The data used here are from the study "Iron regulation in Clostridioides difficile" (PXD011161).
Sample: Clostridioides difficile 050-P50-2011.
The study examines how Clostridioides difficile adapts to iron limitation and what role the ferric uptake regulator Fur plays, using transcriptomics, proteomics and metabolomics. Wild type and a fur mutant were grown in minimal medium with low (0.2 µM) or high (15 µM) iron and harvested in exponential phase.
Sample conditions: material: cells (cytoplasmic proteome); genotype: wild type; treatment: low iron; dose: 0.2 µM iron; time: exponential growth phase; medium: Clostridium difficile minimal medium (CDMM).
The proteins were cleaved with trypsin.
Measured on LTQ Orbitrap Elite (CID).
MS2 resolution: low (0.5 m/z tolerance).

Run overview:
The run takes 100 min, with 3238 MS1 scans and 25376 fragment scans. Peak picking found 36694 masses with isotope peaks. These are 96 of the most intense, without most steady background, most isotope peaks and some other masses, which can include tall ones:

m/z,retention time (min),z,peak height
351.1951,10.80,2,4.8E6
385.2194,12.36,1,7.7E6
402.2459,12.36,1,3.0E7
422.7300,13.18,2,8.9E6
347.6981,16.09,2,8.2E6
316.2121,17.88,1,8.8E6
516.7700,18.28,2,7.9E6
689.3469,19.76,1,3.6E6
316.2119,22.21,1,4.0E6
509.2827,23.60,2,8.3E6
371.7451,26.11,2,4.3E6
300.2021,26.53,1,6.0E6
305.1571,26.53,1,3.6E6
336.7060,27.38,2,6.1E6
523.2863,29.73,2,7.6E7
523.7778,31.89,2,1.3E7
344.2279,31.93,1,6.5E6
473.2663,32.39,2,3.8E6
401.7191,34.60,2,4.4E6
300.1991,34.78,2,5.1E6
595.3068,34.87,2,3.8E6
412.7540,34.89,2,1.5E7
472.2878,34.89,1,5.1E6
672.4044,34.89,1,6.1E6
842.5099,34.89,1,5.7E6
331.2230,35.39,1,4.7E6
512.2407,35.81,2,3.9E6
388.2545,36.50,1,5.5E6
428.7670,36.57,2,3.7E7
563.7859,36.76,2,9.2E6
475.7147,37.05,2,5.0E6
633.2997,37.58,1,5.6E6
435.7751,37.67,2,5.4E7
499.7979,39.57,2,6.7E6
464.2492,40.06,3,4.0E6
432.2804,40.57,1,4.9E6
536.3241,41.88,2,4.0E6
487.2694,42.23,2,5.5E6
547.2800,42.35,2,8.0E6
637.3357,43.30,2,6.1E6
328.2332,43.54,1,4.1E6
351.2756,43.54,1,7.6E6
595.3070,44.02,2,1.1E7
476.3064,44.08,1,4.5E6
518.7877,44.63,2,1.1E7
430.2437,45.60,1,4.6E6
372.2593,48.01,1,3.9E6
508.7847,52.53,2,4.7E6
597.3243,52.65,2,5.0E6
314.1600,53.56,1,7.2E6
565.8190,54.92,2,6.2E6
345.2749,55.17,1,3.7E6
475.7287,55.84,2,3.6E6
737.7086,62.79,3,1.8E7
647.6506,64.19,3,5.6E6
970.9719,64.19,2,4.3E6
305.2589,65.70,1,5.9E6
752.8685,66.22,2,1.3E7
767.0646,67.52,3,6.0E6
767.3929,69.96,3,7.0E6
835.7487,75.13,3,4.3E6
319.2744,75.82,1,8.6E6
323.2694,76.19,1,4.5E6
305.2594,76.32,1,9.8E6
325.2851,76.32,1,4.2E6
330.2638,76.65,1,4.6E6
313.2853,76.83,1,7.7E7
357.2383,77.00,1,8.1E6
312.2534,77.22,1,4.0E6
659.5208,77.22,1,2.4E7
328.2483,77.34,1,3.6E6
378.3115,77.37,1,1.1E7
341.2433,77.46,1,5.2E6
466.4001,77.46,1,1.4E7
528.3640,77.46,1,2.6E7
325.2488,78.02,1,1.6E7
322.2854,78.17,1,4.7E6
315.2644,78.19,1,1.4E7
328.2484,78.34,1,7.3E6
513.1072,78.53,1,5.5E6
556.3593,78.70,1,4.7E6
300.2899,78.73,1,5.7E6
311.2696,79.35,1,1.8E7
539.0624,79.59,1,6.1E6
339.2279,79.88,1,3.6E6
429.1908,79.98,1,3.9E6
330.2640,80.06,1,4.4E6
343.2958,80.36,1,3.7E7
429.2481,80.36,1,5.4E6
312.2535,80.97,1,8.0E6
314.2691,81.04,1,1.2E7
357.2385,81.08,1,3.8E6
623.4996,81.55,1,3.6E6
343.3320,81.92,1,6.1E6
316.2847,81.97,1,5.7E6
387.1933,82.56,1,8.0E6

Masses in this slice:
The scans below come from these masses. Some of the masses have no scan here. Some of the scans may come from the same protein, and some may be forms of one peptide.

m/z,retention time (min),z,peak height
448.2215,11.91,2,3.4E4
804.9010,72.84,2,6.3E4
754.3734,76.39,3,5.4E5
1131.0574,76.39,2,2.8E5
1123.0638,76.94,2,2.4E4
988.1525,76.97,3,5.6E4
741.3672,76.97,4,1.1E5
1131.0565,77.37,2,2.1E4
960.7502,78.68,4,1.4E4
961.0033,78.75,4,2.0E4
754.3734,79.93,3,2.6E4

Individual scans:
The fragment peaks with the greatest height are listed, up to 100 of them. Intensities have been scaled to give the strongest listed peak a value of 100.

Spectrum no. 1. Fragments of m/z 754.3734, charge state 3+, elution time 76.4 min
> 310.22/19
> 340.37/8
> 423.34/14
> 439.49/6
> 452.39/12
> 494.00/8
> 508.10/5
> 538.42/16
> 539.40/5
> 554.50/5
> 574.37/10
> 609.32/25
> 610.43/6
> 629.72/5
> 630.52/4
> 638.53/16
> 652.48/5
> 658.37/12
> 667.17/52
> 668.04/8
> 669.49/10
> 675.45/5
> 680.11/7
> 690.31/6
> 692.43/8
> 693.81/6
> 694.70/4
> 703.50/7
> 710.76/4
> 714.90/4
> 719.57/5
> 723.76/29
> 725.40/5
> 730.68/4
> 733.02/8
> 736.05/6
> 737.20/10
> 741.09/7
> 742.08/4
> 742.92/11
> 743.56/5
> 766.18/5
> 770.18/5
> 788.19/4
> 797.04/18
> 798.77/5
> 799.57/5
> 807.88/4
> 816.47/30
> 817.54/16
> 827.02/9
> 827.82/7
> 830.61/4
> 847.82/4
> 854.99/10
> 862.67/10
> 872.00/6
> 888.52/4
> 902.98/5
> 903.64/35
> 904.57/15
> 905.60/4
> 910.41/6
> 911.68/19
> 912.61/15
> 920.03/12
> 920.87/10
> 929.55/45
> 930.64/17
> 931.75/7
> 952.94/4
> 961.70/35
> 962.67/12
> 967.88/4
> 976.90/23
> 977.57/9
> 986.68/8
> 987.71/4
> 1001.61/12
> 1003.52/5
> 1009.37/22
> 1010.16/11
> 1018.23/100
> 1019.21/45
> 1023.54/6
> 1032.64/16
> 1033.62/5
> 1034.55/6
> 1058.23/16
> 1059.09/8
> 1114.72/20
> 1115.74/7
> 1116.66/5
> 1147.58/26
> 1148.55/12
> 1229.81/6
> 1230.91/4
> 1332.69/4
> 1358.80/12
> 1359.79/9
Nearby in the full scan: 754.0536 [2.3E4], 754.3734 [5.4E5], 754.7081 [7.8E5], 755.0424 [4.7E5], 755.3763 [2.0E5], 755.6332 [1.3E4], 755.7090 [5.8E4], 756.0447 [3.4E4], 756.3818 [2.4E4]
Fragment assignments: 310.22 y2 +YK, 423.34 y3 +I, 538.42 y4 +D, 609.32 y5 +A, 903.64 y7 +FM(ox), 452.39 y7(2+), 1032.64 y8 +E, 1147.58 y9 +D, 574.37 y9(2+), 638.53 y10(2+) +Q, 1332.69 y11 +G, 667.17 y11(2+), 723.76 y12(2+) +L, 797.04 y13(2+) +F, 961.70 y16(2+) +VDD, 1018.23 y17(2+) +I, 340.37 b3 +III, 439.49 b4 +V, 554.50 b5 +D, 669.49 b6 +D, 816.47 b7 +F, 929.55 b8 +L, 986.68 b9 +G, 494.00 b9(2+), 1114.72 b10 +Q, 1229.81 b11 +D, 1358.80 b12 +E, 680.11 b12(2+), 827.02 b14(2+) +FM(ox), 862.67 b15(2+) +A, 920.03 b16(2+) +D, 976.90 b17(2+) +I, 1058.23 b18(2+) +Y, 539.40 y4 M+1, 610.43 y5 M+1, 817.54 b7 M+1, 904.57 y7 M+1, 930.64 b8 M+1, 987.71 b9 M+1, 1033.62 y8 M+1, 1115.74 b10 M+1, 1148.55 y9 M+1, 1230.91 b11 M+1, 1359.79 b12 M+1
Suggested sequence: IIIVDDFLGQDEFM(ox)ADIYK
Certainty: near certain
Source protein: PTS system mannose/fructose/sorbose transporter subunit IIB (sorB_2, A0AAX3H3L5)

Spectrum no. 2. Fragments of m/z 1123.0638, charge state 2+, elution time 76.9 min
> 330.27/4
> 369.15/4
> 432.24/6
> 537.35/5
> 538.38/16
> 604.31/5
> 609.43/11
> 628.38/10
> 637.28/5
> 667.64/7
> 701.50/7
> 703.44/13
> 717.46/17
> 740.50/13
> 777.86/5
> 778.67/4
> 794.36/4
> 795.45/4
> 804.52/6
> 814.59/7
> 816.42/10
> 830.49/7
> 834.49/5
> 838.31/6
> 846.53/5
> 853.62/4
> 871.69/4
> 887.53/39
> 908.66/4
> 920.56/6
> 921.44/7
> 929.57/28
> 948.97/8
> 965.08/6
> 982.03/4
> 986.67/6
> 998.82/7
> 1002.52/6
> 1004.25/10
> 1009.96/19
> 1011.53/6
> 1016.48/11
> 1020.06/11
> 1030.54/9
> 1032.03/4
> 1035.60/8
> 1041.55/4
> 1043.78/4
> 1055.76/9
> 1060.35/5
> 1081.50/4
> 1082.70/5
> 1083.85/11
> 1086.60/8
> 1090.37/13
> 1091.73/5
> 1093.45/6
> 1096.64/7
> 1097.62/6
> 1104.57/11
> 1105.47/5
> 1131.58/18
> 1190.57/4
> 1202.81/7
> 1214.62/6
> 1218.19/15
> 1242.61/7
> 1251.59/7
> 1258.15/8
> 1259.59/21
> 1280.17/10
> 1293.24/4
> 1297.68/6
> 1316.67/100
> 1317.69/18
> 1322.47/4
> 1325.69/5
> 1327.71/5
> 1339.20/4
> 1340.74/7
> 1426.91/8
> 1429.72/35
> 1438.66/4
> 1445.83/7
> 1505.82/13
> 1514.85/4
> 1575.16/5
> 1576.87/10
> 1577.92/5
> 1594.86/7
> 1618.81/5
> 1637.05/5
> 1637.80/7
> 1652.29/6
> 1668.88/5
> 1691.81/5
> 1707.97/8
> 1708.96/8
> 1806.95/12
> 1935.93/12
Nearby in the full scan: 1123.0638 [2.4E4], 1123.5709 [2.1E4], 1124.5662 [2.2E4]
Against scan 1, this peptide measures about 15.99 Da lighter. The peaks in common include scan 1's b7, b8, b9, y4 and y5. Moved by the same mass, divided by the ion's charge: scan 1's y7 to 887.53, y8 to 1016.48, y9 to 1131.58, y11 to 1316.67, y17(2+) to 1009.96.
Fragment assignments: 538.38 y4, 609.43 y5 +A, 740.50 y6 +M, 887.53 y7 +F, 1016.48 y8 +E, 1131.58 y9 +D, 1259.59 y10 +Q, 1316.67 y11 +G, 1429.72 y12 +L, 1576.87 y13 +F, 1691.81 y14 +D, 846.53 y14(2+), 1806.95 y15 +D, 1009.96 y17(2+) +IV, 816.42 b7, 929.57 b8 +L, 986.67 b9 +G, 1505.82 b13, 1707.97 b15 +MA, 1935.93 b17 +DI, 1242.61 y10-NH3, 1096.64 b10-H2O, 1340.74 b12-H2O, 1618.81 b14-H2O, 1317.69 y11 M+1, 1577.92 y13 M+1, 1708.96 b15 M+1
Suggested sequence: IIIVDDFLGQDEFMADIYK
Certainty: near certain
Source protein: PTS system mannose/fructose/sorbose transporter subunit IIB (sorB_2, A0AAX3H3L5)

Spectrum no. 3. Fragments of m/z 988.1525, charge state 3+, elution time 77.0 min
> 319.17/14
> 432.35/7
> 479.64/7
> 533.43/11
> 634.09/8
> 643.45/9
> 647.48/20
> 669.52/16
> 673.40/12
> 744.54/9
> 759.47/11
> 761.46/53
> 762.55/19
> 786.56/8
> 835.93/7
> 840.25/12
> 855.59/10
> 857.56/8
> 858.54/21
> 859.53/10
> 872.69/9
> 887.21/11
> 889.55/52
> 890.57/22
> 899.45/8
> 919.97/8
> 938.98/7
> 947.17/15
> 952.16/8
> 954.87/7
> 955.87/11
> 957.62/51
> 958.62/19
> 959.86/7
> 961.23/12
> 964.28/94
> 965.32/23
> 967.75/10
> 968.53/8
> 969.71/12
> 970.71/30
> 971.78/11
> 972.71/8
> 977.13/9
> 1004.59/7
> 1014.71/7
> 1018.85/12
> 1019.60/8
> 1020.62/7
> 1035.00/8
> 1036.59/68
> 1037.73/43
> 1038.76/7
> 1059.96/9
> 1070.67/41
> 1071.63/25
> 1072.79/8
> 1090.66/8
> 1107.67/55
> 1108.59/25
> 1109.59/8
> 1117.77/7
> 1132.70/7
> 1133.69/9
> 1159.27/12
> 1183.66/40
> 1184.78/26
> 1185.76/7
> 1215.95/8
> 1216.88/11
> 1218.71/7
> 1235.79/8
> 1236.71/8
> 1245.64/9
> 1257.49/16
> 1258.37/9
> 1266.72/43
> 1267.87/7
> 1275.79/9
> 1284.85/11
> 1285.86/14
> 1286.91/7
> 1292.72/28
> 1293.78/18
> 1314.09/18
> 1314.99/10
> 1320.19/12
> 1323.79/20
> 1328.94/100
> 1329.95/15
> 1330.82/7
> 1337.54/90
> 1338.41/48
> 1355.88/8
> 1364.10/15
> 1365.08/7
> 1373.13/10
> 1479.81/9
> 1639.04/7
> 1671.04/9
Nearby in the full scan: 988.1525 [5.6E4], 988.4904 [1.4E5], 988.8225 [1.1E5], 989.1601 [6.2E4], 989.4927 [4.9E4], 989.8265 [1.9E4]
Fragment assignments: 319.17 y3 +GDK, 432.35 y4 +L, 533.43 y5 +T, 647.48 y6 +N, 761.46 y7 +N, 889.55 y8 +Q, 1036.59 y9 +F, 1107.67 y10 +A, 1235.79 y11 +Q, 1292.72 y12 +G, 840.25 y16(2+), 947.17 y18(2+) +LT, 1216.88 y23(2+), 1337.54 y26(2+) +PSG, 1373.13 y27(2+) +A, 759.47 b8, 858.54 b9 +V, 957.62 b10 +V, 1070.67 b11 +I, 1183.66 b12 +L, 1284.85 b13 +T, 1355.88 b14 +A, 1671.04 b17 +EDA, 835.93 b17(2+), 964.28 b20(2+) +GQA, 1215.95 b24(2+), 1090.66 y10-NH3, 1218.71 y11-NH3, 669.52 b14-H2O(2+), 855.59 b18-H2O(2+), 762.55 y7 M+1, 859.53 b9 M+1, 958.62 b10 M+1, 1071.63 b11 M+1, 1108.59 y10 M+1, 1184.78 b12 M+1, 1293.78 y12 M+1
Suggested sequence: M(ox)AAPSGVEVVILTAEDAGQAFQNNTLGDK
Certainty: near certain
Source protein: PTS system mannose/fructose/sorbose transporter subunit IIB (sorB_2, A0AAX3H3L5)

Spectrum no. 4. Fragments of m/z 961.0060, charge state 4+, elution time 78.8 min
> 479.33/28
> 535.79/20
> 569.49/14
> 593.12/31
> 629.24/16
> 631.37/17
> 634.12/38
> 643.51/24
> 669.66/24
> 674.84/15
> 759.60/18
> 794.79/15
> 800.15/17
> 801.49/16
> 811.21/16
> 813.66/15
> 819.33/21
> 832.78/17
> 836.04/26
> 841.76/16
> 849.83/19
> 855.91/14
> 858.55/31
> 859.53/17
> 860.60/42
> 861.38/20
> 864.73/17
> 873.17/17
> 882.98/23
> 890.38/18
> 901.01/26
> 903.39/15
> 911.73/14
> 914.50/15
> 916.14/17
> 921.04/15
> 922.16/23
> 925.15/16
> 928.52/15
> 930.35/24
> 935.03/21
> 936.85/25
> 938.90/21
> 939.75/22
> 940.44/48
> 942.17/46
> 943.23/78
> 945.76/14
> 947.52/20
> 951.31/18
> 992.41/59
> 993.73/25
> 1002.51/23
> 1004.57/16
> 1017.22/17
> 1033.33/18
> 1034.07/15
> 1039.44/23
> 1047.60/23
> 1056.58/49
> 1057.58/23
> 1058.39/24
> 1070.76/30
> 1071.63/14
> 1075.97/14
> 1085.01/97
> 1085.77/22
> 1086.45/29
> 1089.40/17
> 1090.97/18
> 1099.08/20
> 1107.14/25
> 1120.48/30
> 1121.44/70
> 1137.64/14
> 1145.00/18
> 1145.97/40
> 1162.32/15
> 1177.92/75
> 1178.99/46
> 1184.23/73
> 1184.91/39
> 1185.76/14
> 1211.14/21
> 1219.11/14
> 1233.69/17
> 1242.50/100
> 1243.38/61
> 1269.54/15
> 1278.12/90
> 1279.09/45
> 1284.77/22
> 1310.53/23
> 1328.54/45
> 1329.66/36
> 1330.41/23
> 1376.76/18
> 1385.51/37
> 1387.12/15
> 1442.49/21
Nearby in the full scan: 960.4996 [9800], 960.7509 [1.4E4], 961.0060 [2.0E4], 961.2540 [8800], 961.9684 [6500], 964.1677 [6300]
Fragment assignments: 1137.64 y9, 1056.58 y18(2+), 1085.01 y19(2+) +G, 1177.92 y21(2+) +DA, 1242.50 y22(2+) +E, 1278.12 y23(2+) +A, 1328.54 y24(2+) +T, 1385.51 y25(2+) +L, 1184.23 y33(3+), 858.55 b9, 1284.77 b13, 864.73 b18(2+), 928.52 b19(2+) +Q, 859.53 b9 M+1
Suggested sequence: M(ox)AAPSGVEVVILTAEDAGQAFQNN(deam)TLGDKNIFILFK picked at isotope +2
Certainty: long shot
Other possibilities: M(ox)AAPSGVEVVILTAEDAGQAFQN(deam)NTLGDKNIFILFK picked at isotope +2 [long shot]; M(ox)AAPSGVEVVILTAEDAGQAFQNNTLGDKN(deam)IFILFK picked at isotope +2 [long shot]
Source protein: PTS system mannose/fructose/sorbose transporter subunit IIB (sorB_2, A0AAX3H3L5), if the peptide is right

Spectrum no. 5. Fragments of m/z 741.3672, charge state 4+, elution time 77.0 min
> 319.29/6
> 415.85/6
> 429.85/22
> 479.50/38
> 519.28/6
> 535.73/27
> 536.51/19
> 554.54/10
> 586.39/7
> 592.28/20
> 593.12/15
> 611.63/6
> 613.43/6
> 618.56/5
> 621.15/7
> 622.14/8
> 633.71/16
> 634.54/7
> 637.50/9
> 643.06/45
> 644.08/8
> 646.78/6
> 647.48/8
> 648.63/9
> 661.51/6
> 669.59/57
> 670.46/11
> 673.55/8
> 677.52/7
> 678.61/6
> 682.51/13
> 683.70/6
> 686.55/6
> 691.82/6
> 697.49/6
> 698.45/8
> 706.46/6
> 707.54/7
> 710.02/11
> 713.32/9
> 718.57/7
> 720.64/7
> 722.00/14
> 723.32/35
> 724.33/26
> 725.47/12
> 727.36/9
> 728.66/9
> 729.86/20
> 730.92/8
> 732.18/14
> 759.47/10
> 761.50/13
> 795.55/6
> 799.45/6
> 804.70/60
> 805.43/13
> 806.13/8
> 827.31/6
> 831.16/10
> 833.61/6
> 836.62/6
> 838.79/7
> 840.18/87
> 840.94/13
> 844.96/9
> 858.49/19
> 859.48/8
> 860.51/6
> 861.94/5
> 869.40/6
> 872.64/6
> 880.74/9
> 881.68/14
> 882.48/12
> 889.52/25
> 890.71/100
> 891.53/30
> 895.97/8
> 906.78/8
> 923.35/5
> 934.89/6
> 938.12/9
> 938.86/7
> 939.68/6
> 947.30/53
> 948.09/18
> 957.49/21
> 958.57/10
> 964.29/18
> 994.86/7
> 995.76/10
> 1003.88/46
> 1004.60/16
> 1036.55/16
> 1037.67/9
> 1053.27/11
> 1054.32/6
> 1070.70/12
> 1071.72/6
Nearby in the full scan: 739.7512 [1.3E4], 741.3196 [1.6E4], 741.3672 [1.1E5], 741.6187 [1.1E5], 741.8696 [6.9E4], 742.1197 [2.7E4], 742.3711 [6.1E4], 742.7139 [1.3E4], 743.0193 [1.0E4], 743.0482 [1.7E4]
The same neutral mass as scan 3, at another charge and at about the same time. Shared peaks include scan 3's b20(2+), y3, y6, y7, y8, y9, y16(2+) and y18(2+).
Fragment assignments: 319.29 y3 +GDK, 647.48 y6 +NTL, 761.50 y7 +N, 889.52 y8 +Q, 1036.55 y9 +F, 554.54 y10(2+) +A, 682.51 y13(2+) +AGQ, 804.70 y15(2+) +ED, 840.18 y16(2+) +A, 890.71 y17(2+) +T, 947.30 y18(2+) +L, 1003.88 y19(2+) +I, 1053.27 y20(2+) +V, 759.47 b8, 858.49 b9 +V, 957.49 b10 +V, 479.50 b10(2+), 1070.70 b11 +I, 964.29 b20(2+), 669.59 b14-H2O(2+), 859.48 b9 M+1, 958.57 b10 M+1, 1071.72 b11 M+1
Suggested sequence: M(ox)AAPSGVEVVILTAEDAGQAFQNNTLGDK
Certainty: near certain
Source protein: PTS system mannose/fructose/sorbose transporter subunit IIB (sorB_2, A0AAX3H3L5)

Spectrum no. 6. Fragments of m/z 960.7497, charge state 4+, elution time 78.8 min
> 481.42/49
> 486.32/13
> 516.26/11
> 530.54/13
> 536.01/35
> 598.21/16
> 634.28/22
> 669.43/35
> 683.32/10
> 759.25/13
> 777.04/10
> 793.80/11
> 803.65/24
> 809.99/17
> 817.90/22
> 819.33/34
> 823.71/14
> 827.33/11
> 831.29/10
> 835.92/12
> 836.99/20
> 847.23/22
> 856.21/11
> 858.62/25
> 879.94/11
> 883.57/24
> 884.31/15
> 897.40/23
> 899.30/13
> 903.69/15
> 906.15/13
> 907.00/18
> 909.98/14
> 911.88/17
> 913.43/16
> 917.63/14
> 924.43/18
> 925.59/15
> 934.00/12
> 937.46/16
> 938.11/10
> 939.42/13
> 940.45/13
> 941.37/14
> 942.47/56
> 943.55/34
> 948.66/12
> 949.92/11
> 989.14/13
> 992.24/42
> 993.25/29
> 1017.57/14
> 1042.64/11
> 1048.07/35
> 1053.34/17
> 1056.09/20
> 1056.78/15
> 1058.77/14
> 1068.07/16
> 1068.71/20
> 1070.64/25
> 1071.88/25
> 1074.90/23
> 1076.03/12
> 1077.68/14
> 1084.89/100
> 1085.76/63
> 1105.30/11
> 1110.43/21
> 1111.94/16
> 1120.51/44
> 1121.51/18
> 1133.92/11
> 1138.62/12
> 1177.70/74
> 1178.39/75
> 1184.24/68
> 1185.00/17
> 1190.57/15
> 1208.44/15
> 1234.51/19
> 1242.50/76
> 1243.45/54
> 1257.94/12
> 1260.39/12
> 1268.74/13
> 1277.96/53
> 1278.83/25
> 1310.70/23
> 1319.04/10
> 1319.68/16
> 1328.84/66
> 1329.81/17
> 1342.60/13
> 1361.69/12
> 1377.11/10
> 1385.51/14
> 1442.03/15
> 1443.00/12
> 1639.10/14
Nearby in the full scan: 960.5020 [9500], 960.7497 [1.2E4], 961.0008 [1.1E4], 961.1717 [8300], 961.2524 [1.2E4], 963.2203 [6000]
Fragment assignments: 1138.62 y9, 1056.78 y18(2+), 1084.89 y19(2+) +G, 1120.51 y20(2+) +A, 1178.39 y21(2+) +D, 1242.50 y22(2+) +E, 1277.96 y23(2+) +A, 1328.84 y24(2+) +T, 1385.51 y25(2+) +L, 1442.03 y26(2+) +I, 1184.24 y33(3+), 759.25 b8, 1070.64 b11 +VVI, 536.01 b11(2+), 939.42 b10-H2O
Suggested sequence: M(ox)AAPSGVEVVILTAEDAGQAFQNNTLGDKN(deam)IFILFK picked at isotope +1
Certainty: toss-up
Other possibilities: M(ox)AAPSGVEVVILTAEDAGQAFQNN(deam)TLGDKNIFILFK picked at isotope +1 [long shot]; M(ox)AAPSGVEVVILTAEDAGQAFQN(deam)NTLGDKNIFILFK picked at isotope +1 [long shot]
Source protein: PTS system mannose/fructose/sorbose transporter subunit IIB (sorB_2, A0AAX3H3L5)

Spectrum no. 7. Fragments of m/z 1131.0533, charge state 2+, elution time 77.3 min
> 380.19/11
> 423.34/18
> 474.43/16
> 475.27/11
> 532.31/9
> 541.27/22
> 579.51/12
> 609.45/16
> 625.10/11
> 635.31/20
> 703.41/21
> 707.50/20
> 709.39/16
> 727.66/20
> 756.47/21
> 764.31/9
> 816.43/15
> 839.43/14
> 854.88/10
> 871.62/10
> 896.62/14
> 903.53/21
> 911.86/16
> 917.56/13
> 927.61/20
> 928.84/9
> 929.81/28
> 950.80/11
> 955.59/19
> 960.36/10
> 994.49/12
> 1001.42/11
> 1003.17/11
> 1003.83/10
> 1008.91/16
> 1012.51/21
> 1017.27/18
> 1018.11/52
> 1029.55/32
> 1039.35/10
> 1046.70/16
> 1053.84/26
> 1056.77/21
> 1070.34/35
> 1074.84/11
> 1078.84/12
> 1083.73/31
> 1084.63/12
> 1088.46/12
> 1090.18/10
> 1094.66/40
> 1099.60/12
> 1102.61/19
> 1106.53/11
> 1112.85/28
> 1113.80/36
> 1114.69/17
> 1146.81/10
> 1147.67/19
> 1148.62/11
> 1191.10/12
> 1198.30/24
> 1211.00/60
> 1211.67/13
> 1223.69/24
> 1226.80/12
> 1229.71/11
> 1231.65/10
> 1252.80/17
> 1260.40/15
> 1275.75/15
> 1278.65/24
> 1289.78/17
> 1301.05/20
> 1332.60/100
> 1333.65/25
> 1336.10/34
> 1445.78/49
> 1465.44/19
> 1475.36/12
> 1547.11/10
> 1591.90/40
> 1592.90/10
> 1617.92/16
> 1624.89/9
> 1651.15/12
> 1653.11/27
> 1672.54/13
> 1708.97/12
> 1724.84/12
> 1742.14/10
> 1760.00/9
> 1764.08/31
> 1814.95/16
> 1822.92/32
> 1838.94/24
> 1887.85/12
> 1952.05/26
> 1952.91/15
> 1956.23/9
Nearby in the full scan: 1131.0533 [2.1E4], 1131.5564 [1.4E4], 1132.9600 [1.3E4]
The same neutral mass as scan 1, in a different charge state. Recurring here: scan 1's b7, b11, y3, y5, y7, y9, y11 and y17(2+).
Fragment assignments: 423.34 y3 +IYK, 609.45 y5 +AD, 756.47 y6 +M(ox), 903.53 y7 +F, 1147.67 y9 +DE, 1275.75 y10 +Q, 1332.60 y11 +G, 1445.78 y12 +L, 1822.92 y15 +DDF, 1018.11 y17(2+) +IV, 1074.84 y18(2+) +I, 816.43 b7, 1229.71 b11, 1838.94 b16, 1952.05 b17 +I, 1211.67 b11-H2O, 1624.89 a14, 1148.62 y9 M+1, 1333.65 y11 M+1, 1952.91 b17 M+1
Suggested sequence: IIIVDDFLGQDEFM(ox)ADIYK
Certainty: near certain
Source protein: PTS system mannose/fructose/sorbose transporter subunit IIB (sorB_2, A0AAX3H3L5)

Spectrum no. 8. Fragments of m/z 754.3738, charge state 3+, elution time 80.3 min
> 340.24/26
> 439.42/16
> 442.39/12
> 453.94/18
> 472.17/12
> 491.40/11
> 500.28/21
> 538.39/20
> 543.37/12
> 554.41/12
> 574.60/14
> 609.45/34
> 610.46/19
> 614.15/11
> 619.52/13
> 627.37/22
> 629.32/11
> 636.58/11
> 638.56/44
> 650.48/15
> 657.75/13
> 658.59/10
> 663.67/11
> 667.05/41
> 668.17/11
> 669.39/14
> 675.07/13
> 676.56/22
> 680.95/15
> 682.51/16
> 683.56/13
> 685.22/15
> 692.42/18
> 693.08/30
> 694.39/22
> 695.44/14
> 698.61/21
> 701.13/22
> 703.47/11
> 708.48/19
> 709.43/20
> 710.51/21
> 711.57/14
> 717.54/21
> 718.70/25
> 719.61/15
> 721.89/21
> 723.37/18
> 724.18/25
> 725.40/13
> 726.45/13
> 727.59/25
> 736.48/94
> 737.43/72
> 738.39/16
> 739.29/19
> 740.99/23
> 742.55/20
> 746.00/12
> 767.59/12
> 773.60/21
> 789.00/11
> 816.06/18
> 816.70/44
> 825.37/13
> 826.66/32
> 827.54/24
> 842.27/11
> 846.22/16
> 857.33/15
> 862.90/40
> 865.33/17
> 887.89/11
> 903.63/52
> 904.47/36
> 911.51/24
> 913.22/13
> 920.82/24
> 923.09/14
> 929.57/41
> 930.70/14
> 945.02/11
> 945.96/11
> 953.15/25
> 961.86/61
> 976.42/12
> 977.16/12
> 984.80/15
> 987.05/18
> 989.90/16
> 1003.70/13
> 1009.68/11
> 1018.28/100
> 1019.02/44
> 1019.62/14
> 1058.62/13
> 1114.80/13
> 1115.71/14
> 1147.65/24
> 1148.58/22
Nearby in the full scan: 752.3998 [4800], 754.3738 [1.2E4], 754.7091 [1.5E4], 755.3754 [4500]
The same precursor as scan 1, but 4 min later. Shared peaks include that scan's y5, y7, y9, y9(2+), y10(2+), y11(2+), y16(2+) and y17(2+).
Fragment assignments: 538.39 y4, 609.45 y5 +A, 903.63 y7 +FM(ox), 1147.65 y9 +DE, 574.60 y9(2+), 638.56 y10(2+) +Q, 667.05 y11(2+) +G, 961.86 y16(2+), 1018.28 y17(2+) +I, 340.24 b3 +III, 439.42 b4 +V, 554.41 b5 +D, 669.39 b6 +D, 816.70 b7 +F, 929.57 b8 +L, 1114.80 b10 +GQ, 862.90 b15(2+), 904.47 y7 M+1, 930.70 b8 M+1, 1148.58 y9 M+1
Suggested sequence: IIIVDDFLGQDEFM(ox)ADIYK
Certainty: near certain
Source protein: PTS system mannose/fructose/sorbose transporter subunit IIB (sorB_2, A0AAX3H3L5)

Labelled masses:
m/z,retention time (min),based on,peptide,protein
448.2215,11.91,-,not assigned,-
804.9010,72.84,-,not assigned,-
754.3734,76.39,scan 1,IIIVDDFLGQDEFM(ox)ADIYK,PTS system mannose/fructose/sorbose transporter subunit IIB (A0AAX3H3L5)
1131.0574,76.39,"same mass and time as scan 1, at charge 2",IIIVDDFLGQDEFM(ox)ADIYK,PTS system mannose/fructose/sorbose transporter subunit IIB (A0AAX3H3L5)
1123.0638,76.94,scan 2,IIIVDDFLGQDEFMADIYK,PTS system mannose/fructose/sorbose transporter subunit IIB (A0AAX3H3L5)
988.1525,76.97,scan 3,M(ox)AAPSGVEVVILTAEDAGQAFQNNTLGDK,PTS system mannose/fructose/sorbose transporter subunit IIB (A0AAX3H3L5)
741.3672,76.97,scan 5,M(ox)AAPSGVEVVILTAEDAGQAFQNNTLGDK,PTS system mannose/fructose/sorbose transporter subunit IIB (A0AAX3H3L5)
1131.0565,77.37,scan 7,IIIVDDFLGQDEFM(ox)ADIYK,PTS system mannose/fructose/sorbose transporter subunit IIB (A0AAX3H3L5)
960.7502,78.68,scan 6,M(ox)AAPSGVEVVILTAEDAGQAFQNNTLGDKN(deam)IFILFK picked at isotope +1 (uncertain),PTS system mannose/fructose/sorbose transporter subunit IIB (A0AAX3H3L5)
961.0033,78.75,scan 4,M(ox)AAPSGVEVVILTAEDAGQAFQNN(deam)TLGDKNIFILFK picked at isotope +2 (only a guess),"PTS system mannose/fructose/sorbose transporter subunit IIB (A0AAX3H3L5), if the peptide is right"
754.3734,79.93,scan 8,IIIVDDFLGQDEFM(ox)ADIYK,PTS system mannose/fructose/sorbose transporter subunit IIB (A0AAX3H3L5)

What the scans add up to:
- Scans 1, 2, 3, 5, 6, 7 and 8: 3 peptides of PTS system mannose/fructose/sorbose transporter subunit IIB (sorB_2, A0AAX3H3L5). These scans cover residues 31-85 of its 162 residues. Scan 4 may belong here too.